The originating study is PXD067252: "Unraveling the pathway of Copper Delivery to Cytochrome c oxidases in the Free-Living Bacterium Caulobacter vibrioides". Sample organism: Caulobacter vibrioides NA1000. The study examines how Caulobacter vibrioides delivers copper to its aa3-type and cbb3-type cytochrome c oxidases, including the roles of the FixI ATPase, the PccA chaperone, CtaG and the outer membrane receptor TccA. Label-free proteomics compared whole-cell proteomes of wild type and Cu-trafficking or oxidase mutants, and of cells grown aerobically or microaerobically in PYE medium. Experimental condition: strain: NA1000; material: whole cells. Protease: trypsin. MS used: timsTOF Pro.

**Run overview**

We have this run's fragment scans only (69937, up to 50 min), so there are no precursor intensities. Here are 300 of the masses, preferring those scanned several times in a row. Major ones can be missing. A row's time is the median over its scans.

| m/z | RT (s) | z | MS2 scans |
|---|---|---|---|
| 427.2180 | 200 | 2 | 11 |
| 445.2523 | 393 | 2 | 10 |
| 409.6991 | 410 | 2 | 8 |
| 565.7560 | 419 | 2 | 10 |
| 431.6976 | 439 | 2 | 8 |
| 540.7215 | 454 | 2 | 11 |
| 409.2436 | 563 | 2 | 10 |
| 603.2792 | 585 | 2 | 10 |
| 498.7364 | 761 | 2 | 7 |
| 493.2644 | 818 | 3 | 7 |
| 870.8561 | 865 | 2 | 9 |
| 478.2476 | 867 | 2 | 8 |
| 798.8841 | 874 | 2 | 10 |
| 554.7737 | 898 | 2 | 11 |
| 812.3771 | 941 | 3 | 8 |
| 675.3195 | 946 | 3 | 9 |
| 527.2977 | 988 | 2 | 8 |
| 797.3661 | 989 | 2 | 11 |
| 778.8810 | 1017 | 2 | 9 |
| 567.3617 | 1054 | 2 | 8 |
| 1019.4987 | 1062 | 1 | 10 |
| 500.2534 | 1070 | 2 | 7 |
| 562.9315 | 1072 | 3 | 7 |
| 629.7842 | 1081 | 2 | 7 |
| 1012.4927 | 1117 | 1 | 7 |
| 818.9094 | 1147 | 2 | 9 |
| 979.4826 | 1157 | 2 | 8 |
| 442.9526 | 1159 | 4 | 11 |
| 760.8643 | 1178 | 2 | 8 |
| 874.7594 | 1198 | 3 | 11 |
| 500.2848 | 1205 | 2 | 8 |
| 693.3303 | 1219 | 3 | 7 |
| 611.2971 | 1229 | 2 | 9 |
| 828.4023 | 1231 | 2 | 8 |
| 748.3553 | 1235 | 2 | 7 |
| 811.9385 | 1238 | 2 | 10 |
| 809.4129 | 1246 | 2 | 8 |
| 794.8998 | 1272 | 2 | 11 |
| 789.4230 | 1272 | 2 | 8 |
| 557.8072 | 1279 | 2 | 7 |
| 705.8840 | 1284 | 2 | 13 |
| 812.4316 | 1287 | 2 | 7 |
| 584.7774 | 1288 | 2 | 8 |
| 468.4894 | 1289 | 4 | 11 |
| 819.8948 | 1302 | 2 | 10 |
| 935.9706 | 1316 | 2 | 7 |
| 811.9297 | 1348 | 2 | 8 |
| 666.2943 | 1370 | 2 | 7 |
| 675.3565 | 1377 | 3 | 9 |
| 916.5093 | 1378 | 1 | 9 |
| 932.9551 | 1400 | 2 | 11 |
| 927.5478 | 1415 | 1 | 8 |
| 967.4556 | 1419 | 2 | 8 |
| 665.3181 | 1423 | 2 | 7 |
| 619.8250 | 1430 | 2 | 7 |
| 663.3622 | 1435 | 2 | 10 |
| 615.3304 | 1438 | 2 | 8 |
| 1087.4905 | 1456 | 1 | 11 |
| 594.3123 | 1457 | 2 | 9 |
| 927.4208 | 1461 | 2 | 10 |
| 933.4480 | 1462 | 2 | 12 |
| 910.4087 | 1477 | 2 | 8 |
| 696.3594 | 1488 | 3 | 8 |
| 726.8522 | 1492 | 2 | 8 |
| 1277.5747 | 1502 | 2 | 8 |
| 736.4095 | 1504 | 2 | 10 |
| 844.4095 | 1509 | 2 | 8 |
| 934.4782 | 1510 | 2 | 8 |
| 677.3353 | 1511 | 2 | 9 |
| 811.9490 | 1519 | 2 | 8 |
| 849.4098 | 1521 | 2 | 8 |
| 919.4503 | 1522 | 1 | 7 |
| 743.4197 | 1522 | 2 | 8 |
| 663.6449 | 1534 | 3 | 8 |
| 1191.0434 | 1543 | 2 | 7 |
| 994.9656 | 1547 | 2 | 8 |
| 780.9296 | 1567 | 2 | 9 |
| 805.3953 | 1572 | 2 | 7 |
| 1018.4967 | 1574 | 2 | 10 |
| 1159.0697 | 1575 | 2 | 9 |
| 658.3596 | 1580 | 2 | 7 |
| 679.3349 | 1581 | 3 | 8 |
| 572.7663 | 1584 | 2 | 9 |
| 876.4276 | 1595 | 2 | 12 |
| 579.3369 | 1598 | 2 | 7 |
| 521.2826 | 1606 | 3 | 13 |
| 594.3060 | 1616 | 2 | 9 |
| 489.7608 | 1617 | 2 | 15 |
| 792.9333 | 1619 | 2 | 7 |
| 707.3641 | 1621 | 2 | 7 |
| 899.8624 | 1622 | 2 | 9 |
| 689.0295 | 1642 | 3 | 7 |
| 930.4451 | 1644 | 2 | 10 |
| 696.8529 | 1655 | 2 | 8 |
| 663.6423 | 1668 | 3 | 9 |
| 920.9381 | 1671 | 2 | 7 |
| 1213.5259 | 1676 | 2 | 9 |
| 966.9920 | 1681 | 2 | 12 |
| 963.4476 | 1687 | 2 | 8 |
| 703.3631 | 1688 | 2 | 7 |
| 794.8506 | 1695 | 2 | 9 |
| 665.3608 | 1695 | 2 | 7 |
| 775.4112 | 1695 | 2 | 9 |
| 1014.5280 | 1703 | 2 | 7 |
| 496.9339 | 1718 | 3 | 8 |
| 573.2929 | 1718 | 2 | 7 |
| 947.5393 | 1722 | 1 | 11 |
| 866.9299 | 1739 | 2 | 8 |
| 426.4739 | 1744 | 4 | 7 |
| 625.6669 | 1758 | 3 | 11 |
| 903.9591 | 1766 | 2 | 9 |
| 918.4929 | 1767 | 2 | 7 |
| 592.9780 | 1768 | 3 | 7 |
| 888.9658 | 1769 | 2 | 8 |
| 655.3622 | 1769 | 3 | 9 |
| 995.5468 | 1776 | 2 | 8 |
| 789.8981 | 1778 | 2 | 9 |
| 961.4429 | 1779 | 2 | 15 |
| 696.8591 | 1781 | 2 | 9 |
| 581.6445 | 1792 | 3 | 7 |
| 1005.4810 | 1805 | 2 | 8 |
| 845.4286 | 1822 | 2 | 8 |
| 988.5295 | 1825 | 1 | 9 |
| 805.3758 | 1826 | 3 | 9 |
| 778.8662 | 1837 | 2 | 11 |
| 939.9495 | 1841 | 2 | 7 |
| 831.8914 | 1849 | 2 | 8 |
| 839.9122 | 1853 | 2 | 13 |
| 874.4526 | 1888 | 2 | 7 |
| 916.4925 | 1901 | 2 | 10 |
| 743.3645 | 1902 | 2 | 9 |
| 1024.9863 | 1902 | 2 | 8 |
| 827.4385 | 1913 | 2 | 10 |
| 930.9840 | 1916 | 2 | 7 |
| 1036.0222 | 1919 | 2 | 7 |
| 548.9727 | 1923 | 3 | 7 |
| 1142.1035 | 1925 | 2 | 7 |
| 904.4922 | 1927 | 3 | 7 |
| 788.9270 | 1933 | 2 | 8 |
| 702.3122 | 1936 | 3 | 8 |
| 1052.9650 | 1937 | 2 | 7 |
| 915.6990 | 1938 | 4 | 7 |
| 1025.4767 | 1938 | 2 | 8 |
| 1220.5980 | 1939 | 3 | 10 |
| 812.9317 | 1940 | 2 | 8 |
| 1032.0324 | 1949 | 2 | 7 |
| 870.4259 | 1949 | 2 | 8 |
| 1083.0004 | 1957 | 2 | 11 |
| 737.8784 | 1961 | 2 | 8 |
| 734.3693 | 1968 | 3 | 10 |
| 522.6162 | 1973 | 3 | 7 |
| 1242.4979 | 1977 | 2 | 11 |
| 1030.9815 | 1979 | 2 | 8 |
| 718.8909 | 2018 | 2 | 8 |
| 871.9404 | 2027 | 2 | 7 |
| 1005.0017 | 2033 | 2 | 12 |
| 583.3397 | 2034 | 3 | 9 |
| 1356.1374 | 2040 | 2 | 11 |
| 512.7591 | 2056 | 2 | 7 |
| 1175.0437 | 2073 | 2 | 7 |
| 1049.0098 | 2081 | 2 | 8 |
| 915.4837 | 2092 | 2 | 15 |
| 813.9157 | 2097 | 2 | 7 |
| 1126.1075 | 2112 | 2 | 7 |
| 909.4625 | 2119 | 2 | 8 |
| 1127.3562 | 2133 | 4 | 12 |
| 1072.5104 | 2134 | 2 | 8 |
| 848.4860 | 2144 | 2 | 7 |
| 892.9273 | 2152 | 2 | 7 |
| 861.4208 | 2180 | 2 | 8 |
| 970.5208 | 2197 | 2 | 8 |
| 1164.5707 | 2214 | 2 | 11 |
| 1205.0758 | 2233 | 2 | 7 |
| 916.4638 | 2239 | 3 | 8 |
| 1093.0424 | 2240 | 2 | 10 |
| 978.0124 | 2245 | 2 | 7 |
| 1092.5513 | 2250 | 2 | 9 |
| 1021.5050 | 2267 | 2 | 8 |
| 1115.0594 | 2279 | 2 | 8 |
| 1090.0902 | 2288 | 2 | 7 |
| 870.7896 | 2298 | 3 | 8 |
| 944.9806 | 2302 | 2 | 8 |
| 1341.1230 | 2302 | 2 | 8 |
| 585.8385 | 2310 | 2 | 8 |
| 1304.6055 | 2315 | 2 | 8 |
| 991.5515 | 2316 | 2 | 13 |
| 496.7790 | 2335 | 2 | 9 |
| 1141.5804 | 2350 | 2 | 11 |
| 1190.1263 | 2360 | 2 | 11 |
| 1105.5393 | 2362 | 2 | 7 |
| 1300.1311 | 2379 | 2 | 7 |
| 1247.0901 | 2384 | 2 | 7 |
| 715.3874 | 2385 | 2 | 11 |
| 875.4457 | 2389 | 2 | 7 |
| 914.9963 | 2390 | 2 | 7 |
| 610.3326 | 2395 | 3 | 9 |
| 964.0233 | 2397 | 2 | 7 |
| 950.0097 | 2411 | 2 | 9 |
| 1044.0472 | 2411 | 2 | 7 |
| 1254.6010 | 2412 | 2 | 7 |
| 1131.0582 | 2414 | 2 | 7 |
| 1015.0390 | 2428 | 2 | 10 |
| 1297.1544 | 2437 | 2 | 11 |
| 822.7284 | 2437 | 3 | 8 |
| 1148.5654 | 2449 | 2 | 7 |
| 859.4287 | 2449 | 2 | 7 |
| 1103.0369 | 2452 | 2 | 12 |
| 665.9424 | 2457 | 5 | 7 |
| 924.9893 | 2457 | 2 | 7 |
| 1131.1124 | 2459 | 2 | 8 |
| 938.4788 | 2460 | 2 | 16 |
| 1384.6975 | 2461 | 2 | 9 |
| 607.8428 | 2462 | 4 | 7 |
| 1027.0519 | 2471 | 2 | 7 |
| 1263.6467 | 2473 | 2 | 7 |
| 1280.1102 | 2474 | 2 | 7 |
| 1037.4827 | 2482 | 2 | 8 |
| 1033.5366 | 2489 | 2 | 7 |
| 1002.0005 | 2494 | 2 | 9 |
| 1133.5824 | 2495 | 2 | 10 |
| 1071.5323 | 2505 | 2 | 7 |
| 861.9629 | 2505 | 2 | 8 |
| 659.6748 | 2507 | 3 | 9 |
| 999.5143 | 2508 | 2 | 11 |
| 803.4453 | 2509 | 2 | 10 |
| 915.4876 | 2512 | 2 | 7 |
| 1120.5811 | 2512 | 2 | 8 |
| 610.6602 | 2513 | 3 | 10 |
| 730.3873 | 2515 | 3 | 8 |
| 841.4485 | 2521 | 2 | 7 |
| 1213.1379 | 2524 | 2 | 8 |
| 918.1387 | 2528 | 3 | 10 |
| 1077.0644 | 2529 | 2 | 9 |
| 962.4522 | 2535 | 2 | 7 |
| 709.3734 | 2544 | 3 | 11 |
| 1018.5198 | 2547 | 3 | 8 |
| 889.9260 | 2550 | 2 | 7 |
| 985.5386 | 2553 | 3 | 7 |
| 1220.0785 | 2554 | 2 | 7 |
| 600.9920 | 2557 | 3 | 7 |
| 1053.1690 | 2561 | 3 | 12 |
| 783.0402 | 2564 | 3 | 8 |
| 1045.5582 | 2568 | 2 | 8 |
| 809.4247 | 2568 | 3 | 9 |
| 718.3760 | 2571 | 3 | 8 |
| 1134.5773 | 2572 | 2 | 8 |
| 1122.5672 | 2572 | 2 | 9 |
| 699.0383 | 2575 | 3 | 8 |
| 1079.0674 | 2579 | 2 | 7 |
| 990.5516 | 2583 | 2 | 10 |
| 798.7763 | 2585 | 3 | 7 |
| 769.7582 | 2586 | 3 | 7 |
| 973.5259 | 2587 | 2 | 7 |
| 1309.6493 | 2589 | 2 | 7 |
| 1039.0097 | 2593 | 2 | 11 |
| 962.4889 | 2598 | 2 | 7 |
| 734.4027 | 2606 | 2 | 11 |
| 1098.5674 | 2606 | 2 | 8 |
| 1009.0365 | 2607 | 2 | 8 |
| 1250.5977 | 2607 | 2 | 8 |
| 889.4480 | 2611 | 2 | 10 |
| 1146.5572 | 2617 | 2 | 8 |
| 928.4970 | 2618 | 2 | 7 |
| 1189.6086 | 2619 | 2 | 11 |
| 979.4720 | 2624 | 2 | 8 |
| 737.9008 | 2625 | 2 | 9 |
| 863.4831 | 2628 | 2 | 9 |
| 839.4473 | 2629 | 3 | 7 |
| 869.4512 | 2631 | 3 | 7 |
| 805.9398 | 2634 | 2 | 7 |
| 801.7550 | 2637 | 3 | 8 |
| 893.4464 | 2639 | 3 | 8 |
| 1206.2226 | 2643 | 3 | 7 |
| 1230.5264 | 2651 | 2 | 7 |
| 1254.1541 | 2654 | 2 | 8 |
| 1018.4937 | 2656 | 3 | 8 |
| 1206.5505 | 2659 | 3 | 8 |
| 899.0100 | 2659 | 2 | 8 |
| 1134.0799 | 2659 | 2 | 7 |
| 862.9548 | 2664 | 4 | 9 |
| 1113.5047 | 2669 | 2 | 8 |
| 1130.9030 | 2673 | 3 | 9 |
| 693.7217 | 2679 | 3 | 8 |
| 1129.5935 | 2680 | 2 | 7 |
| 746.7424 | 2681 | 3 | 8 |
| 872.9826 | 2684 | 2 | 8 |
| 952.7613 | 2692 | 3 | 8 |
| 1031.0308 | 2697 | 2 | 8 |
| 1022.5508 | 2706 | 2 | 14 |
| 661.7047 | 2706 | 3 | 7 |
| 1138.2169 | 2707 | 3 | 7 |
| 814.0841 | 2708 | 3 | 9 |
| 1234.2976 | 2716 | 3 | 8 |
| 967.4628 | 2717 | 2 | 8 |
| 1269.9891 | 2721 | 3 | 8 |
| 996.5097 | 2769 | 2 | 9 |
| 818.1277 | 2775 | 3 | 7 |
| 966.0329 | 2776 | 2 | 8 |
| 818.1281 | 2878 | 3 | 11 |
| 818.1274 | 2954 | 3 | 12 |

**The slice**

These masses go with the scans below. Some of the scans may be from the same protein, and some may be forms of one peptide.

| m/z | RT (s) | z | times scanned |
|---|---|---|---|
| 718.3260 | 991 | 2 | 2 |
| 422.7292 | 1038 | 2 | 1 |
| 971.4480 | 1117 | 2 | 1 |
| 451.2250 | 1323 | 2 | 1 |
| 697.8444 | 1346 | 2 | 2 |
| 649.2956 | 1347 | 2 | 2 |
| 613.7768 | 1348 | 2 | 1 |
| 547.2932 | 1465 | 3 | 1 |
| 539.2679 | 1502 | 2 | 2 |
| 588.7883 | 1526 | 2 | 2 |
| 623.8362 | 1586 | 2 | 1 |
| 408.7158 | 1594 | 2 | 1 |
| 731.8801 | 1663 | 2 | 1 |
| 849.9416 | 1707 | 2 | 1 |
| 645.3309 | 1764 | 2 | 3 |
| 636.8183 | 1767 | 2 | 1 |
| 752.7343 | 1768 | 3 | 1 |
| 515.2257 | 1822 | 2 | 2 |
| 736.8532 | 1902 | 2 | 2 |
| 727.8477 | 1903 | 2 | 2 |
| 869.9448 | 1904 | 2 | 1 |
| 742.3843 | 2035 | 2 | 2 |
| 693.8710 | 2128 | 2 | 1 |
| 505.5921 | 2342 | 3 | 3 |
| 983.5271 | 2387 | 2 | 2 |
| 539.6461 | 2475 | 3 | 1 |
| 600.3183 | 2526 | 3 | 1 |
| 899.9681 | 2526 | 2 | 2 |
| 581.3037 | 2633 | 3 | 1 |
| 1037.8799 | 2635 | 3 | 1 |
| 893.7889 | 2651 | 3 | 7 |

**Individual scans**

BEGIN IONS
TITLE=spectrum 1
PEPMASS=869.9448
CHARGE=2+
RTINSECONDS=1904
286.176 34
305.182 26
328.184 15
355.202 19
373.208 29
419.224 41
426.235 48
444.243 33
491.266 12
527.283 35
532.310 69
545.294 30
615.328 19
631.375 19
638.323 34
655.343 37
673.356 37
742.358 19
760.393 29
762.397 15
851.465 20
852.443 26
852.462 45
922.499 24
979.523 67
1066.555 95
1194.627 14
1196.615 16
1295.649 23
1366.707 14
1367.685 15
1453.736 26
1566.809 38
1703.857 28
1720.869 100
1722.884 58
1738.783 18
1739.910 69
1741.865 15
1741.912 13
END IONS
Call: TALSATQSGAGYVLNGTK 0.90
Source protein: Acyl-CoA dehydrogenase, short-chain specific (CCNA_02129, A0A0H3C889)
Fragment ions: b3 (286.176); y3 (305.182); b4-H2O (355.202); b4 (373.208); y4 (419.224); b5-H2O (426.235); b5 (444.243); b6-H2O (527.283); y5 (532.310); b6 (545.294); y6 (631.375); b7-H2O (655.343); b7 (673.356); b8-H2O (742.358); b8 (760.393); y8 (851.465); y9 (922.499); y10 (979.523); y11 (1066.555); y12 (1194.627); y13 (1295.649); y14 (1366.707); y15 (1453.736); y16 (1566.809)

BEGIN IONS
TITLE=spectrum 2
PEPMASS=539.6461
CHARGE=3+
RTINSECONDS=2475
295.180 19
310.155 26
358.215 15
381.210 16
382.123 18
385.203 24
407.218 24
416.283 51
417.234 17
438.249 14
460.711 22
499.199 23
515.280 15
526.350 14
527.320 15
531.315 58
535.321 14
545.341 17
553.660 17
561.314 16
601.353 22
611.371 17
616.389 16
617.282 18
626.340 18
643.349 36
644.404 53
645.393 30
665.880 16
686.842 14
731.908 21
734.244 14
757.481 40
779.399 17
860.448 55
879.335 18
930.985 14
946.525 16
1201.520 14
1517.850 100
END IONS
Call: VGIEKDFAIIDVGLK 0.90
Source protein: 30S ribosomal protein S1 (CCNA_03702, A0A0H3CCW5)
Fragment ions: b4-H2O (381.210); y4 (416.283); b5 (527.320); y5 (531.315); y11-NH3++ (601.353); y6 (644.404); y7 (757.481); b8 (860.448); y14 (1517.850)

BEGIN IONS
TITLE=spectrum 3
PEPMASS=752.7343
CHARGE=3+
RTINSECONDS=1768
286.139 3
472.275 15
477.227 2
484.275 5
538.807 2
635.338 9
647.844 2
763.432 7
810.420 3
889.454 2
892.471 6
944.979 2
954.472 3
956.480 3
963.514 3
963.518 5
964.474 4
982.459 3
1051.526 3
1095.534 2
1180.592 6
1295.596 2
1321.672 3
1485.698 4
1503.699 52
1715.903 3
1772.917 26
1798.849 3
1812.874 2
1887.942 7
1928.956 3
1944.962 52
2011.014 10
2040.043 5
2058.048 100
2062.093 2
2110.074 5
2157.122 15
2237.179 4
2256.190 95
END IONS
Call: VVIGDGPQREELAEKYPEVK 0.99
Source protein: GT1-family glycosyltransferase (CCNA_03455, A0A0H3CEZ7)
Fragment ions: internal IGD (286.139); y4 (472.275); b5 (484.275); y9++ (538.807); y5 (635.338); y6 (763.432); y7 (892.471); y8 (963.514); y17-NH3++ (964.474); b11 (1180.592); y14 (1715.903); y15 (1772.917); y16 (1887.942); y17 (1944.962); b18 (2011.014); y18-H2O (2040.043); y18 (2058.048); b19 (2110.074); y19 (2157.122); prec (2256.190)

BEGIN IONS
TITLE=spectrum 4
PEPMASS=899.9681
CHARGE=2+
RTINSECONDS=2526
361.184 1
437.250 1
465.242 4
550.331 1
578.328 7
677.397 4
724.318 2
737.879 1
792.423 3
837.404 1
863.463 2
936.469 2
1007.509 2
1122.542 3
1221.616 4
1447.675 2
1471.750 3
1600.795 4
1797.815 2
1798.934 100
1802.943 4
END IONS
Call: VVEHLVDAVLSFEGER 0.99
Source protein: DNA repair protein RadA (radA, A0A0H3C7A4)
Fragment ions: y3 (361.184); a4 (437.250); b4 (465.242); a5 (550.331); b5 (578.328); b6 (677.397); y6 (724.318); b7 (792.423); y7 (837.404); b8 (863.463); y8 (936.469); y9 (1007.509); y10 (1122.542); y11 (1221.616); y13 (1471.750); y14 (1600.795); prec (1798.934)

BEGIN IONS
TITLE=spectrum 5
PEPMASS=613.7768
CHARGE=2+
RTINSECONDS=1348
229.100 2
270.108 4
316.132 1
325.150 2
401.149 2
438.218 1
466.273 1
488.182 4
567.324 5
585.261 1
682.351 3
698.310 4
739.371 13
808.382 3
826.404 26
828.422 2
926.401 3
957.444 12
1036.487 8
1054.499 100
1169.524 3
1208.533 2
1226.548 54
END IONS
Call: GDPMSGDTYRK 0.99
Source protein: 30S ribosomal protein S1 (CCNA_03702, A0A0H3CCW5)
Fragment ions: internal PM (229.100); b3 (270.108); internal PMS (316.132); b4 (401.149); y3 (466.273); b5 (488.182); y4 (567.324); y10++ (585.261); y5 (682.351); y6 (739.371); y7 (826.404); y8 (957.444); y9-H2O (1036.487); y9 (1054.499); y10 (1169.524); prec (1226.548)

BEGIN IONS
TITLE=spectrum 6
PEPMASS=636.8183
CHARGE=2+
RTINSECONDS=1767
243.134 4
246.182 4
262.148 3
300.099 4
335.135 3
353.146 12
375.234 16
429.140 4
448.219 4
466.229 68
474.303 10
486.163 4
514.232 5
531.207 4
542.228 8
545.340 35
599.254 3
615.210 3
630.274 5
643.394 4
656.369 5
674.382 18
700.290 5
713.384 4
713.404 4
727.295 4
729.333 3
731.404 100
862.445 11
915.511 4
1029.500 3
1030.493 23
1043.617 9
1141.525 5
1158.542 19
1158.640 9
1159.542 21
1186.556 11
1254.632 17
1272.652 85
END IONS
Call: LEN[Ammonia-loss]AMGEAVISR 0.75
Source protein: 30S ribosomal protein S1 (CCNA_03702, A0A0H3CCW5), if the peptide is right
Fragment ions: b2 (243.134); y2 (262.148); internal N[Ammonia-loss]AM (300.099); y3 (375.234); internal EN[Ammonia-loss]AM (429.140); y4 (474.303); a5 (514.232); b5 (542.228); y5 (545.340); b6 (599.254); y6-H2O (656.369); y6 (674.382); y7 (731.404); y8 (862.445); y10 (1030.493); y11-H2O (1141.525); y11 (1159.542)

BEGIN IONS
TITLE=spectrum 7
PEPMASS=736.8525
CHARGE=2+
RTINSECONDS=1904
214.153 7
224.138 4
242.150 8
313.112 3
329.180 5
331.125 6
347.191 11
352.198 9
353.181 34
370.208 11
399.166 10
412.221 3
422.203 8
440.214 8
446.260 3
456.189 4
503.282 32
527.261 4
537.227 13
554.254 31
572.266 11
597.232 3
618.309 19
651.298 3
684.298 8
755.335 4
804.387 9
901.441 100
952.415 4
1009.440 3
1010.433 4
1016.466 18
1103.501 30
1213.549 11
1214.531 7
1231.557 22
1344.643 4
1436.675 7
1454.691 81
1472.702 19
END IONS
Call: QLQSDPWDGVEAK 0.99
Source protein: 30S ribosomal protein S1 (CCNA_03702, A0A0H3CCW5)
Fragment ions: a2 (214.153); b2-H2O (224.138); b2 (242.150); internal QSD-H2O (313.112); y3-H2O (329.180); internal QSD (331.125); y3 (347.191); b3-H2O (352.198); b3-NH3 (353.181); b3 (370.208); internal DPW (399.166); b4-NH3 (440.214); y4 (446.260); internal PWDG (456.189); y5 (503.282); b5-H2O (554.254); b5 (572.266); y6 (618.309); internal PWDGVE (684.298); y7 (804.387); y8 (901.441); b8-H2O (952.415); b9-H2O (1009.440); y9 (1016.466); y10 (1103.501); y11-H2O (1213.549); y11-NH3 (1214.531); y11 (1231.557); y12 (1344.643); prec (1472.702)

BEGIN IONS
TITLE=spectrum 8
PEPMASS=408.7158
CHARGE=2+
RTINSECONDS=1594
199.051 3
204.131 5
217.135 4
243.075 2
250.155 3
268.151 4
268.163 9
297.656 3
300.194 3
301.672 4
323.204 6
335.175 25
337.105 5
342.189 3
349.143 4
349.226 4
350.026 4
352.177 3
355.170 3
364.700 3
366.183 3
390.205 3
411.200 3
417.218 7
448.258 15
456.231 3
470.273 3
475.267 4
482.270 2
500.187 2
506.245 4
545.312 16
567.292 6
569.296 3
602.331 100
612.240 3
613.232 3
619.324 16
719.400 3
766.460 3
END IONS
Call: DVGPLMGK 0.99
Source protein: 30S ribosomal protein S1 (CCNA_03702, A0A0H3CCW5)
Fragment ions: y2 (204.131); y6++ (301.672); y3 (335.175); y4 (448.258); b5 (482.270); y5 (545.312); y6 (602.331)

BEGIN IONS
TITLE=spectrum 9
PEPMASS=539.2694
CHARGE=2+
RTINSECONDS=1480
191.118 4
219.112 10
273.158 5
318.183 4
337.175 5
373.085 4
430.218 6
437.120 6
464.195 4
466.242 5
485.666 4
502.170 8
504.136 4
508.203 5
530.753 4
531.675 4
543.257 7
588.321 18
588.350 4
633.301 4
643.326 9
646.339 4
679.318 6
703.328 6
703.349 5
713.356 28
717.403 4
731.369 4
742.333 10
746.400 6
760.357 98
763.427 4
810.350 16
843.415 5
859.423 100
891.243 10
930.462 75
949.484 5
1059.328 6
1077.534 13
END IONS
Call: FAVGDRVDAQ 0.99
Source protein: 30S ribosomal protein S1 (CCNA_03702, A0A0H3CCW5)
Fragment ions: a2 (191.118); b2 (219.112); b3 (318.183); y8++ (430.218); b9++ (466.242); prec-NH3++ (530.753); y5 (588.321); b6 (646.339); y6 (703.328); y7 (760.357); b8-NH3 (843.415); y8 (859.423); y9 (930.462); prec (1077.534)

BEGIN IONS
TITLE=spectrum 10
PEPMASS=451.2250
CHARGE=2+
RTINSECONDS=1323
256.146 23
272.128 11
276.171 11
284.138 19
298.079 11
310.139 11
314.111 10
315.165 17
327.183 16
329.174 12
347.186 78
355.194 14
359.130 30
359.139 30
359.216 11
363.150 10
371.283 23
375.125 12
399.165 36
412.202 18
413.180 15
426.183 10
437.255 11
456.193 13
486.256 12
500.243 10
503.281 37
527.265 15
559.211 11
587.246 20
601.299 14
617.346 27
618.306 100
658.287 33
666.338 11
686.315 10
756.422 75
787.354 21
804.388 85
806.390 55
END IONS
Against scan 7, this peptide measures about 571.25 Da lighter. Shared peaks include that scan's y3, y5, y6 and y7.
Call: PWDGVEAK 0.98
Source protein: 30S ribosomal protein S1 (CCNA_03702, A0A0H3CCW5)
Fragment ions: a2 (256.146); b2 (284.138); y3 (347.186); b3 (399.165); b4 (456.193); y5-NH3 (486.256); y5 (503.281); y6 (618.306); y7-NH3 (787.354); y7 (804.388)

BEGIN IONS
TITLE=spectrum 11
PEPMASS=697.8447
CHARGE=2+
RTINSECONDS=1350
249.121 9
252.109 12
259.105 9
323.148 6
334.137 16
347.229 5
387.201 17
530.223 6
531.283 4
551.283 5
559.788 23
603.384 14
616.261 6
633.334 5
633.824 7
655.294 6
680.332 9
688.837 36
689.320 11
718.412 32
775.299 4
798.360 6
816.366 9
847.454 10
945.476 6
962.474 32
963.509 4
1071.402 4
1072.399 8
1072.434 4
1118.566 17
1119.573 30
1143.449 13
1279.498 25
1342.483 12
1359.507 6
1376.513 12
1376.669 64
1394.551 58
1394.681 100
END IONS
Call: EFGVDEN[Deamidated]GKATVK 0.99
Source protein: 30S ribosomal protein S1 (CCNA_03702, A0A0H3CCW5)
Fragment ions: a2 (249.121); b2-H2O (259.105); b3 (334.137); y3 (347.229); b5-H2O (530.223); y10++ (531.283); y11-NH3++ (551.283); y11++ (559.788); y6 (603.384); y12++ (633.334); prec-H2O++ (688.837); prec-NH3++ (689.320); y7 (718.412); y8 (847.454); y9 (962.474); y11 (1118.566); prec (1394.681)

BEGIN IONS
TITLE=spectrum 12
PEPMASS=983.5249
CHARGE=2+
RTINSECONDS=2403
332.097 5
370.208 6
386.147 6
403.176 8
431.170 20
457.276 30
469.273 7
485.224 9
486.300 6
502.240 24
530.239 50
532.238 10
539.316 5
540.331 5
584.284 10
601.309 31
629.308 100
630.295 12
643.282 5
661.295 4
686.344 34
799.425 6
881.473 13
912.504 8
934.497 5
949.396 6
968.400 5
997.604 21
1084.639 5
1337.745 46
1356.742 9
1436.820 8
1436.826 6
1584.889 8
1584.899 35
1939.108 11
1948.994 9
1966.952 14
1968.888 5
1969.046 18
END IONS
Call: VC[Carbamidomethyl]GGGVVPGSALLIGGDPGVGK 0.90
Source protein: DNA repair protein RadA (radA, A0A0H3C7A4)
Fragment ions: a5 (403.176); b5 (431.170); y5 (457.276); a6 (502.240); b6 (530.239); internal PGSALL (539.316); a7 (601.309); b7 (629.308); y8 (686.344); y9 (799.425); y10 (912.504); y16 (1436.820)

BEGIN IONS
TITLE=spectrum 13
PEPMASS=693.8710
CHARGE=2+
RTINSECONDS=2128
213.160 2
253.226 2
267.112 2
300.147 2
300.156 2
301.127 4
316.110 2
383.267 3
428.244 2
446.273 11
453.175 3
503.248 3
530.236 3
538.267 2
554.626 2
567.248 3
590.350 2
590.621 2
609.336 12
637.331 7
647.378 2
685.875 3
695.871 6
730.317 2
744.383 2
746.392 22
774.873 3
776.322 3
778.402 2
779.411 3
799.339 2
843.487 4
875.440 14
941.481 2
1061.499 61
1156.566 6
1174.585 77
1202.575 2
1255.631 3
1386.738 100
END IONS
Call: unassigned

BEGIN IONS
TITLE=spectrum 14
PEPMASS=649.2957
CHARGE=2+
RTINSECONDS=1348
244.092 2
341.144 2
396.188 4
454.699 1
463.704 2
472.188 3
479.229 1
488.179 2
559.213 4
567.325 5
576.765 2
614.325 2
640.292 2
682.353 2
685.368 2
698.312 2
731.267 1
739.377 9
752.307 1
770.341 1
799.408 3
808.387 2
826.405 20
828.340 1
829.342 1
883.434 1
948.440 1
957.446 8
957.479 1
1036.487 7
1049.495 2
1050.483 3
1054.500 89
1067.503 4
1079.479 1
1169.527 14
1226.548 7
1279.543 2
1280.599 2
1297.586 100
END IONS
Compared with scan 5, the neutral mass is about 71.04 Da heavier. The peaks in common include scan 5's y4, y5, y6, y7, y8, y9 and y10. Shifted by that mass: scan 5's b3 to 341.144 (b4 here), b4 to 472.188 (b5 here), b5 to 559.213 (b6 here).
Call: AGDPMSGDTYRK 0.99
Source protein: 30S ribosomal protein S1 (CCNA_03702, A0A0H3CCW5)
Fragment ions: b3 (244.092); b4 (341.144); b5 (472.188); y8++ (479.229); internal PMSGD (488.179); b6 (559.213); y4 (567.325); prec-H2O++ (640.292); y5 (682.353); b8 (731.267); y6 (739.377); y7 (826.405); y8 (957.446); y9-H2O (1036.487); y9 (1054.500); y10 (1169.527); y11 (1226.548); prec (1297.586)

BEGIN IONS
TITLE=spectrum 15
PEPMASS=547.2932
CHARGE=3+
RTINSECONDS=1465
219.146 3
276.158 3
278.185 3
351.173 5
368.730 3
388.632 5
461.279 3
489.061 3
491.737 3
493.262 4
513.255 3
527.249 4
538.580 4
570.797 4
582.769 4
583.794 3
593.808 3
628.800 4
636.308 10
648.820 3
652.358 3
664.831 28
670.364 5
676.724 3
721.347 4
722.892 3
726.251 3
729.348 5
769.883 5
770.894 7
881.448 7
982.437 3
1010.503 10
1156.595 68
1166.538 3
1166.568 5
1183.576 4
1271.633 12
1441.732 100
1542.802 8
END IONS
Against scan 3, this peptide measures about 616.32 Da lighter. Shifted by that mass: scan 3's y15 to 1156.595 (y10 here), y16 to 1271.633 (y11 here), y18 to 1441.732 (y13 here).
Call: VVIGDGPQREELAEK 0.90
Source protein: GT1-family glycosyltransferase (CCNA_03455, A0A0H3CEZ7)
Fragment ions: y2 (276.158); y6-NH3++ (351.173); y11++ (636.308); y12++ (664.831); y14++ (770.894); y10 (1156.595); y11 (1271.633); y13 (1441.732)

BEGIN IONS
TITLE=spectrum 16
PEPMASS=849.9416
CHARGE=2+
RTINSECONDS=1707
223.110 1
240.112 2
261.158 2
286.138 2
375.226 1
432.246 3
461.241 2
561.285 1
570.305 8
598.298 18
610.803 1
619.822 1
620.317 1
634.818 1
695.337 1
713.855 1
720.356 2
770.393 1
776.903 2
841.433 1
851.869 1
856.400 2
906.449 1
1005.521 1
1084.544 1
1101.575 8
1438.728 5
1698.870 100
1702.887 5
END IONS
Call: FLEAHPVGSTVEGEVK 0.90
Source protein: 30S ribosomal protein S1 (CCNA_03702, A0A0H3CCW5)
Fragment ions: b2 (261.158); internal VEG (286.138); y3 (375.226); y4 (432.246); b4 (461.241); y5 (561.285); a5 (570.305); b5 (598.298); y12++ (619.822); prec-NH3++ (841.433); y11-NH3 (1084.544); y11 (1101.575); y14 (1438.728); prec (1698.870)

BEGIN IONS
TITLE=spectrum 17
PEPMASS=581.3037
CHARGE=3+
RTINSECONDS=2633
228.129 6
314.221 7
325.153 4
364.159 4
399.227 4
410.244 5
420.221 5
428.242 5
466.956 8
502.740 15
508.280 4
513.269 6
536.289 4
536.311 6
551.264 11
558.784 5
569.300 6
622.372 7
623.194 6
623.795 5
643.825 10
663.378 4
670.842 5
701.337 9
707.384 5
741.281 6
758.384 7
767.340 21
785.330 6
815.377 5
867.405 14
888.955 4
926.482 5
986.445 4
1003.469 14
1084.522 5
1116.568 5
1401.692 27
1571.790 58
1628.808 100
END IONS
Call: LGGIDGLLHVTDMSWK 0.99
Source protein: 30S ribosomal protein S1 (CCNA_03702, A0A0H3CCW5)
Fragment ions: internal IDGL (399.227); y3 (420.221); b6 (513.269); y4 (551.264); y9++ (558.784); y11++ (643.825); y12++ (701.337); y6 (767.340); y8-NH3 (986.445); y8 (1003.469); y9 (1116.568); y12 (1401.692); y14 (1571.790); y15 (1628.808)

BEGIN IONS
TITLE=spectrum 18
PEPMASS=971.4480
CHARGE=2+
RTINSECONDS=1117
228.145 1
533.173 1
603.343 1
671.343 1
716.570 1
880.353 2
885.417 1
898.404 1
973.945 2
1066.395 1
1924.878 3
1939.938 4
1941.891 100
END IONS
Call: ARDGAVYAC[Carbamidomethyl]QSC[Carbamidomethyl]GAVQTK 0.60
Source protein: DNA repair protein RadA (radA, A0A0H3C7A4), if the peptide is right
Fragment ions: b2 (228.145); y6 (603.343); b17++ (898.404); prec (1941.891)

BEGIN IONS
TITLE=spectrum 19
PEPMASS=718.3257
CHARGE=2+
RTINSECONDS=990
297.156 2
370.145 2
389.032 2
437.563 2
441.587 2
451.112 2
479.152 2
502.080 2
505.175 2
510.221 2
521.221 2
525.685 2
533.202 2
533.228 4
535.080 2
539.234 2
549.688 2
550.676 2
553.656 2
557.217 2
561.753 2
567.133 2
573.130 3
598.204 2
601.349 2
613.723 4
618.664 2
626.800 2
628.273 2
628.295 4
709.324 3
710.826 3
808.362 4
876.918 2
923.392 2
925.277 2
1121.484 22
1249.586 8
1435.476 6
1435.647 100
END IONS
Call: GEKPTDFQGEDGR 0.90
Source protein: Amino acid efflux permease (CCNA_02092, A0A0H3C9H5)
Fragment ions: b3-H2O (297.156); y5 (533.228); b6 (628.295); prec-H2O++ (709.324); y7 (808.362); y8 (923.392); y10 (1121.484); y11 (1249.586); prec (1435.647)

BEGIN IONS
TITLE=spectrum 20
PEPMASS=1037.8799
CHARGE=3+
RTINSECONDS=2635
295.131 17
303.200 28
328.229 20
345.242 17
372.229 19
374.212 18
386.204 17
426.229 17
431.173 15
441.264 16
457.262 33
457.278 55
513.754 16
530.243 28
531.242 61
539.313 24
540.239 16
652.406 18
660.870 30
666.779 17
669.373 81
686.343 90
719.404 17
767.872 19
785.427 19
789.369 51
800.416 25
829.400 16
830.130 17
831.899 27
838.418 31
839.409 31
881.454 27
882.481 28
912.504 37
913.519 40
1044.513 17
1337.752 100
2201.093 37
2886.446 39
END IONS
Relative to scan 12, the neutral mass is about 1145.58 Da heavier. The peaks in common include that scan's y5, y8 and y10.
Call: ILTGVDEFDRVC[Carbamidomethyl]GGGVVPGSALLIGGDPGVGK 0.60
Source protein: DNA repair protein RadA (radA, A0A0H3C7A4), if the peptide is right
Fragment ions: y3 (303.200); b3 (328.229); y5 (457.278); y15-NH3++ (660.870); y15++ (669.373); y8 (686.343); b16-H2O++ (829.400); b16++ (838.418); y10 (912.504); y15 (1337.752)

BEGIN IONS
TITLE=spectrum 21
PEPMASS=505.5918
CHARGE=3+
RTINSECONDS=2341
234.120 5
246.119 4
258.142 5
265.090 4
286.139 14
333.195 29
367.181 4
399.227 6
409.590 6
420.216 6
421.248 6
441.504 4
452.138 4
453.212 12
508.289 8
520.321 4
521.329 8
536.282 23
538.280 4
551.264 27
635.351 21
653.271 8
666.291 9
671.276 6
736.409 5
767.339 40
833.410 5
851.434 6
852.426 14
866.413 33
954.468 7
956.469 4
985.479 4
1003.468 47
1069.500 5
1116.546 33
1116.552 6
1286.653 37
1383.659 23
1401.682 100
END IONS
Against scan 17, this peptide measures about 227.14 Da lighter. Shared peaks include scan 17's y4, y6, y8, y9 and y12. Shifted by that mass: that scan's b6 to 286.139 (b3 here).
Call: IDGLLHVTDMSWK 0.99
Source protein: 30S ribosomal protein S1 (CCNA_03702, A0A0H3CCW5)
Fragment ions: a3 (258.142); b3 (286.139); y2 (333.195); b4 (399.227); internal HVTD (453.212); y4 (551.264); y5 (666.291); y6 (767.339); y7 (866.413); y8 (1003.468); y9 (1116.552); y11 (1286.653); y12-H2O (1383.659); y12 (1401.682)

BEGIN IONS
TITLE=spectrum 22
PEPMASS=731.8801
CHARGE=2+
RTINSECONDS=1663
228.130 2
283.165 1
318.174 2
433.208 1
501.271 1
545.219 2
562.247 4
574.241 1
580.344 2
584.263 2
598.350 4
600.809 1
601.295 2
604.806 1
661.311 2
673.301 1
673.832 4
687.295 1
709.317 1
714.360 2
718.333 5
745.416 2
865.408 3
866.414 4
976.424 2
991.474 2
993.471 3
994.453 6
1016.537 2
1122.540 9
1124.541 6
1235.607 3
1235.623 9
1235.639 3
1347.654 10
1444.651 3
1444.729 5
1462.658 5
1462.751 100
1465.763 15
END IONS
Call: VQLKEFGVDENGK 0.99
Source protein: 30S ribosomal protein S1 (CCNA_03702, A0A0H3CCW5)
Fragment ions: b2 (228.130); y3 (318.174); y8++ (433.208); y5-NH3 (545.219); y5 (562.247); b5-H2O (580.344); b5 (598.350); y6 (661.311); y12-NH3++ (673.832); y7 (718.333); b6 (745.416); y8 (865.408); y9-H2O (976.424); y9 (994.453); b9 (1016.537); y10 (1122.540); y11 (1235.623); prec (1462.751)

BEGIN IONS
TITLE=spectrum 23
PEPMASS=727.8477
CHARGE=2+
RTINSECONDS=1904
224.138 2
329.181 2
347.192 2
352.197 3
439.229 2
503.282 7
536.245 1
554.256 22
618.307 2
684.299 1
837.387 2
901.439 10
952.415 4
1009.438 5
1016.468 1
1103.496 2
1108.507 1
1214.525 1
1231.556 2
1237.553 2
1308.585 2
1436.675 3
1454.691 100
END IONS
Call: unidentified

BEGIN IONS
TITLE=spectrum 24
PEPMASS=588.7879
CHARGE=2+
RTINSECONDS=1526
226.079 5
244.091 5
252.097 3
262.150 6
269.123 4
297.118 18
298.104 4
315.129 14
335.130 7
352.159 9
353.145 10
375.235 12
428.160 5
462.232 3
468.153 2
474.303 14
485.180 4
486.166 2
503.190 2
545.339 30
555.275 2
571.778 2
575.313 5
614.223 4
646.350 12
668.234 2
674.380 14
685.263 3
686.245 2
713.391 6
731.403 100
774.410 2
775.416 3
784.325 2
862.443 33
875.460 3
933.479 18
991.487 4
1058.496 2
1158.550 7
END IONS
Call: ENAMGEAVISR 0.99
Source protein: 30S ribosomal protein S1 (CCNA_03702, A0A0H3CCW5)
Fragment ions: b2-H2O (226.079); b2 (244.091); y2 (262.150); b3-H2O (297.118); b3-NH3 (298.104); b3 (315.129); y3 (375.235); b4-H2O (428.160); y4 (474.303); b5-H2O (485.180); b5-NH3 (486.166); b5 (503.190); y5 (545.339); b6-H2O (614.223); y6 (674.380); b7-H2O (685.263); b7-NH3 (686.245); y7-H2O (713.391); y7 (731.403); b8-H2O (784.325); y8 (862.443); y9 (933.479)

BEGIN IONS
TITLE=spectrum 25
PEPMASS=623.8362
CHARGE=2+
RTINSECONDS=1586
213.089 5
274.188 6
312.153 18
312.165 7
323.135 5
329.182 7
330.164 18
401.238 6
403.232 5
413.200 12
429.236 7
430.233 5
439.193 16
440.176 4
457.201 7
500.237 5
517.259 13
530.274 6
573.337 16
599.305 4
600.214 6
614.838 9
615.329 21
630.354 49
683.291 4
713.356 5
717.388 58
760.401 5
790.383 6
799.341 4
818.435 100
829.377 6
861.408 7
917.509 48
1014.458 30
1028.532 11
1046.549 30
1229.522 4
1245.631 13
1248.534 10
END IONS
Call: VTEVTSGGIEVR 0.99
Source protein: 30S ribosomal protein S1 (CCNA_03702, A0A0H3CCW5)
Fragment ions: y2 (274.188); b3-H2O (312.153); b3 (330.164); a4 (401.238); y3 (403.232); b4 (429.236); b5 (530.274); y5 (573.337); b6-H2O (599.305); prec-H2O++ (614.838); prec-NH3++ (615.329); y6 (630.354); b8-H2O (713.356); y7 (717.388); y8 (818.435); y9 (917.509); y10-H2O (1028.532); y10 (1046.549)

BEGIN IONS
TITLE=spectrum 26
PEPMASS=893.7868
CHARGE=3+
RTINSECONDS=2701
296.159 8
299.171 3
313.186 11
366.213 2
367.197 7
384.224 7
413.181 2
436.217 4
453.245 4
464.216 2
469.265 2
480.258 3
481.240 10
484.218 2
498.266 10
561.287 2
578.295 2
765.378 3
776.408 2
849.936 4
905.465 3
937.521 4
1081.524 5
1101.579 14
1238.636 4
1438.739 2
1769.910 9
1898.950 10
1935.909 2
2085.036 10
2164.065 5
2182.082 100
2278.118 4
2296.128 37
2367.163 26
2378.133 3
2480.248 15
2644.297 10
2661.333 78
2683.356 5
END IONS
Call: QALANPWEAFLEAHPVGSTVEGEVK 0.99
Source protein: 30S ribosomal protein S1 (CCNA_03702, A0A0H3CCW5)
Fragment ions: b3-NH3 (296.159); internal LAN (299.171); b3 (313.186); b4-H2O (366.213); b4-NH3 (367.197); b4 (384.224); internal PWE (413.181); b5-H2O (480.258); b5-NH3 (481.240); internal PWEA (484.218); b5 (498.266); y5 (561.287); b6-NH3 (578.295); y15++ (776.408); y16++ (849.936); y9 (905.465); y11 (1101.579); y12 (1238.636); y17 (1769.910); y18 (1898.950); y19 (2085.036); y20-H2O (2164.065); y20 (2182.082); y21-H2O (2278.118); y21 (2296.128); y22 (2367.163); y23 (2480.248)

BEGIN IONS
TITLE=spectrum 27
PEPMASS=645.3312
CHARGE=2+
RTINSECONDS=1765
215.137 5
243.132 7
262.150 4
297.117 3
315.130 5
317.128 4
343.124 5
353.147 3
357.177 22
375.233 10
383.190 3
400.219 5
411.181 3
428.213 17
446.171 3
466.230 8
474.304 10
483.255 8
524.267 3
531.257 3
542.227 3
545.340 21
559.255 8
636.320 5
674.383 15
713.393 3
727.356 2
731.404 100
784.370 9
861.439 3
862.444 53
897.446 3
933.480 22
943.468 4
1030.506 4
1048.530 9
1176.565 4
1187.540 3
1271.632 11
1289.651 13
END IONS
Compared with scan 24, the neutral mass is about 113.09 Da heavier. The peaks in common include that scan's y2, y3, y4, y5, y6, y7, y8 and y9. Moved by the same mass: scan 24's b2 to 357.177 (b3 here), b3 to 428.213 (b4 here).
Call: LENAMGEAVISR 0.99
Source protein: 30S ribosomal protein S1 (CCNA_03702, A0A0H3CCW5)
Fragment ions: a2 (215.137); b2 (243.132); y2 (262.150); internal ENA-H2O (297.117); internal ENA (315.130); internal NAM (317.128); b3 (357.177); y3 (375.233); a4 (400.219); b4 (428.213); internal ENAM (446.171); y4 (474.304); y10++ (524.267); a5 (531.257); b5-NH3 (542.227); y5 (545.340); b5 (559.255); prec-H2O++ (636.320); y6 (674.383); y7-H2O (713.393); y7 (731.404); y8 (862.444); y9 (933.480); y10-NH3 (1030.506); y11 (1176.565); prec (1289.651)

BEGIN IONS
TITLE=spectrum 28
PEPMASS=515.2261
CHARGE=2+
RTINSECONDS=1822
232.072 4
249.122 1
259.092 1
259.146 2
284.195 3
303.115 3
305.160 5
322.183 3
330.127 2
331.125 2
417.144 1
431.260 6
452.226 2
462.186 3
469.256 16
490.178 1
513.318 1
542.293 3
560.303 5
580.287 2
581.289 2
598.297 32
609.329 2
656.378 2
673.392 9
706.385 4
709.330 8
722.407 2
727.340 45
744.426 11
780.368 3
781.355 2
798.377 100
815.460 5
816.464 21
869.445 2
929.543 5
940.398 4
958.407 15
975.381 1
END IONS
Call: AC[Carbamidomethyl]AEEFFR 0.99
Source protein: GT1-family glycosyltransferase (CCNA_03455, A0A0H3CEZ7)
Fragment ions: b2 (232.072); internal EE (259.092); b3 (303.115); y2-NH3 (305.160); y2 (322.183); internal AEE (330.127); y3-NH3 (452.226); y3 (469.256); y4-H2O (580.287); y4 (598.297); y5-H2O (709.330); y5 (727.340); y6-H2O (780.368); y6-NH3 (781.355); y6 (798.377); y7-H2O (940.398); y7 (958.407)
Likely co-fragmented peptide: VLAALEGVQK, charge 2, m/z 514.31; its peaks: b3 (284.195); y4 (431.260); y5 (560.303); y6 (673.392); y7 (744.426); y8 (815.460)

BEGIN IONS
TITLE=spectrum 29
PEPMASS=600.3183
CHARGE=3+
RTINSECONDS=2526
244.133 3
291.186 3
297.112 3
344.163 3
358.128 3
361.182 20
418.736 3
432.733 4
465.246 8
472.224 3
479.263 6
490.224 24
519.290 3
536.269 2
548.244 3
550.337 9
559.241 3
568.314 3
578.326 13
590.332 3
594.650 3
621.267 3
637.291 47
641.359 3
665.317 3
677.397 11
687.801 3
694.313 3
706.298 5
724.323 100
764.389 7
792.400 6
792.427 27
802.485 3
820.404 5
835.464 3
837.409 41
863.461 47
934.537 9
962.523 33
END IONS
Same neutral mass as scan 4, in a different charge state and at about the same time. Recurring here: that scan's b4, b5, b6, b7, b8, y3, y6 and y7.
Call: VVEHLVDAVLSFEGER 0.99
Source protein: DNA repair protein RadA (radA, A0A0H3C7A4)
Fragment ions: y3 (361.182); b4 (465.246); internal VEHL (479.263); y4 (490.224); a5 (550.337); b5 (578.326); y5 (637.291); b6 (677.397); y6 (724.323); b7 (792.427); a8 (835.464); y7 (837.409); b8 (863.461); a9 (934.537); b9 (962.523)

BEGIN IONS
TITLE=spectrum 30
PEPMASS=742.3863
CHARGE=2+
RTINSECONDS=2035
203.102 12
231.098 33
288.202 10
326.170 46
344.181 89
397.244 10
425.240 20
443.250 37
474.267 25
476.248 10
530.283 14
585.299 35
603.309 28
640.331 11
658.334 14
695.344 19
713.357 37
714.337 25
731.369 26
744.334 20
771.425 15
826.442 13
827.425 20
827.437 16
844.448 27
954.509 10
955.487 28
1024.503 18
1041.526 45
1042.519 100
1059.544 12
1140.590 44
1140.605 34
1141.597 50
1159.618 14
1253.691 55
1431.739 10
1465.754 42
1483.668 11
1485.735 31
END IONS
Call: TELVSQLQE[Dehydrated]GEIR 0.65; else TELVS[Dehydrated]QLQEGEIR 0.10
Source protein: 30S ribosomal protein S1 (CCNA_03702, A0A0H3CCW5), if the peptide is right
Fragment ions, taking the likeliest candidate: a2 (203.102); b2 (231.098); y2 (288.202); b3-H2O (326.170); b3 (344.181); b4-H2O (425.240); b4 (443.250); y4 (474.267); b5 (530.283); y5 (585.299); b6-H2O (640.331); b6 (658.334); y6-H2O (695.344); y6 (713.357); b7 (771.425); y7 (826.442); y8 (954.509); y9-NH3 (1024.503); y9 (1041.526); y10 (1140.605); y11 (1253.691)

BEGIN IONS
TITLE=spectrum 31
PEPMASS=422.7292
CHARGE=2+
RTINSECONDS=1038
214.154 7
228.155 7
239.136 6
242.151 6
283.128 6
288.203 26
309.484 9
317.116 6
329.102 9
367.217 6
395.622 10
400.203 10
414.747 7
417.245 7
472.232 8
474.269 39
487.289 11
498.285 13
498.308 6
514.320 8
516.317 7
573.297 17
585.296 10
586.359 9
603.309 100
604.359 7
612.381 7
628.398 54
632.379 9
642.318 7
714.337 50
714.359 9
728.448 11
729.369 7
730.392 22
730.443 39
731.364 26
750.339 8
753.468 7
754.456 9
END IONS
Call: LQEGEIR 0.99
Source protein: 30S ribosomal protein S1 (CCNA_03702, A0A0H3CCW5)
Fragment ions: a2 (214.154); b2 (242.151); y2 (288.203); y3 (417.245); y4 (474.269); y5-H2O (585.296); y5 (603.309); y6-NH3 (714.337); y6 (731.364)

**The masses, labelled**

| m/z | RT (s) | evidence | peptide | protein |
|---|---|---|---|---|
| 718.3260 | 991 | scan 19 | GEKPTDFQGEDGR | Amino acid efflux permease (A0A0H3C9H5) |
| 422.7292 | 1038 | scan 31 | LQEGEIR | 30S ribosomal protein S1 (A0A0H3CCW5) |
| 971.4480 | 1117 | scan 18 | ARDGAVYAC[Carbamidomethyl]QSC[Carbamidomethyl]GAVQTK (uncertain) | radA, if the peptide is right |
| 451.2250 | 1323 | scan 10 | PWDGVEAK | 30S ribosomal protein S1 (A0A0H3CCW5) |
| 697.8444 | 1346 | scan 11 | EFGVDEN[Deamidated]GKATVK | 30S ribosomal protein S1 (A0A0H3CCW5) |
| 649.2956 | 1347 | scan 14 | AGDPMSGDTYRK | 30S ribosomal protein S1 (A0A0H3CCW5) |
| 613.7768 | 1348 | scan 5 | GDPMSGDTYRK | 30S ribosomal protein S1 (A0A0H3CCW5) |
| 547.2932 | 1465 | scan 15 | VVIGDGPQREELAEK | GT1-family glycosyltransferase (A0A0H3CEZ7) |
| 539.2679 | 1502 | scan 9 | FAVGDRVDAQ | 30S ribosomal protein S1 (A0A0H3CCW5) |
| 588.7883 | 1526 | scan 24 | ENAMGEAVISR | 30S ribosomal protein S1 (A0A0H3CCW5) |
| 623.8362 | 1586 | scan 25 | VTEVTSGGIEVR | 30S ribosomal protein S1 (A0A0H3CCW5) |
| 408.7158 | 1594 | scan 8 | DVGPLMGK | 30S ribosomal protein S1 (A0A0H3CCW5) |
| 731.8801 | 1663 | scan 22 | VQLKEFGVDENGK | 30S ribosomal protein S1 (A0A0H3CCW5) |
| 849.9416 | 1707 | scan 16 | FLEAHPVGSTVEGEVK | 30S ribosomal protein S1 (A0A0H3CCW5) |
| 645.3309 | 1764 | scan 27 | LENAMGEAVISR | 30S ribosomal protein S1 (A0A0H3CCW5) |
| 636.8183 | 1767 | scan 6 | LEN[Ammonia-loss]AMGEAVISR (uncertain) | 30S ribosomal protein S1 (A0A0H3CCW5), if the peptide is right |
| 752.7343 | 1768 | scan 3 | VVIGDGPQREELAEKYPEVK | GT1-family glycosyltransferase (A0A0H3CEZ7) |
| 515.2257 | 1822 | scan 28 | AC[Carbamidomethyl]AEEFFR | GT1-family glycosyltransferase (A0A0H3CEZ7) |
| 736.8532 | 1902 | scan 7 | QLQSDPWDGVEAK | 30S ribosomal protein S1 (A0A0H3CCW5) |
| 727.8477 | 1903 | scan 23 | unknown | - |
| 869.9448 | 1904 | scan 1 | TALSATQSGAGYVLNGTK | Acyl-CoA dehydrogenase, short-chain specific (A0A0H3C889) |
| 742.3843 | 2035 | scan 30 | TELVSQLQE[Dehydrated]GEIR (uncertain) | 30S ribosomal protein S1 (A0A0H3CCW5), if the peptide is right |
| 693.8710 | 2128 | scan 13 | unknown | - |
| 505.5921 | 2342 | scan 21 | IDGLLHVTDMSWK | 30S ribosomal protein S1 (A0A0H3CCW5) |
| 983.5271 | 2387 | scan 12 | VC[Carbamidomethyl]GGGVVPGSALLIGGDPGVGK | radA |
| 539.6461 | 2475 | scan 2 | VGIEKDFAIIDVGLK | 30S ribosomal protein S1 (A0A0H3CCW5) |
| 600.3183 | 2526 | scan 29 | VVEHLVDAVLSFEGER | radA |
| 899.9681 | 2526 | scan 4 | VVEHLVDAVLSFEGER | radA |
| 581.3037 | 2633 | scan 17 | LGGIDGLLHVTDMSWK | 30S ribosomal protein S1 (A0A0H3CCW5) |
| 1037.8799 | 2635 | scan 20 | ILTGVDEFDRVC[Carbamidomethyl]GGGVVPGSALLIGGDPGVGK (uncertain) | radA, if the peptide is right |
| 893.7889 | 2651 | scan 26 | QALANPWEAFLEAHPVGSTVEGEVK | 30S ribosomal protein S1 (A0A0H3CCW5) |

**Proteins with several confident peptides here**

- Scans 2, 5, 7, 8, 9, 10, 11, 14, 16, 17, 21, 22, 24, 25, 26, 27 and 31: 17 peptides of 30S ribosomal protein S1 (CCNA_03702, A0A0H3CCW5). These scans cover residues 38-52, 57-73, 85-96, 153-160, 199-205, 221-236, 271-283, 358-382, 447-458, 466-477 and 506-515 of its 569 residues. Scans 6 and 30 may belong here too.
- Scans 3, 15 and 28: 3 peptides of GT1-family glycosyltransferase (CCNA_03455, A0A0H3CEZ7). These scans cover residues 211-230 and 327-334 of its 363 residues.
- Scans 4, 12 and 29: 2 peptides of DNA repair protein RadA (radA, A0A0H3C7A4). These scans cover residues 81-102 and 227-242 of its 460 residues. Scans 18 and 20 may belong here too.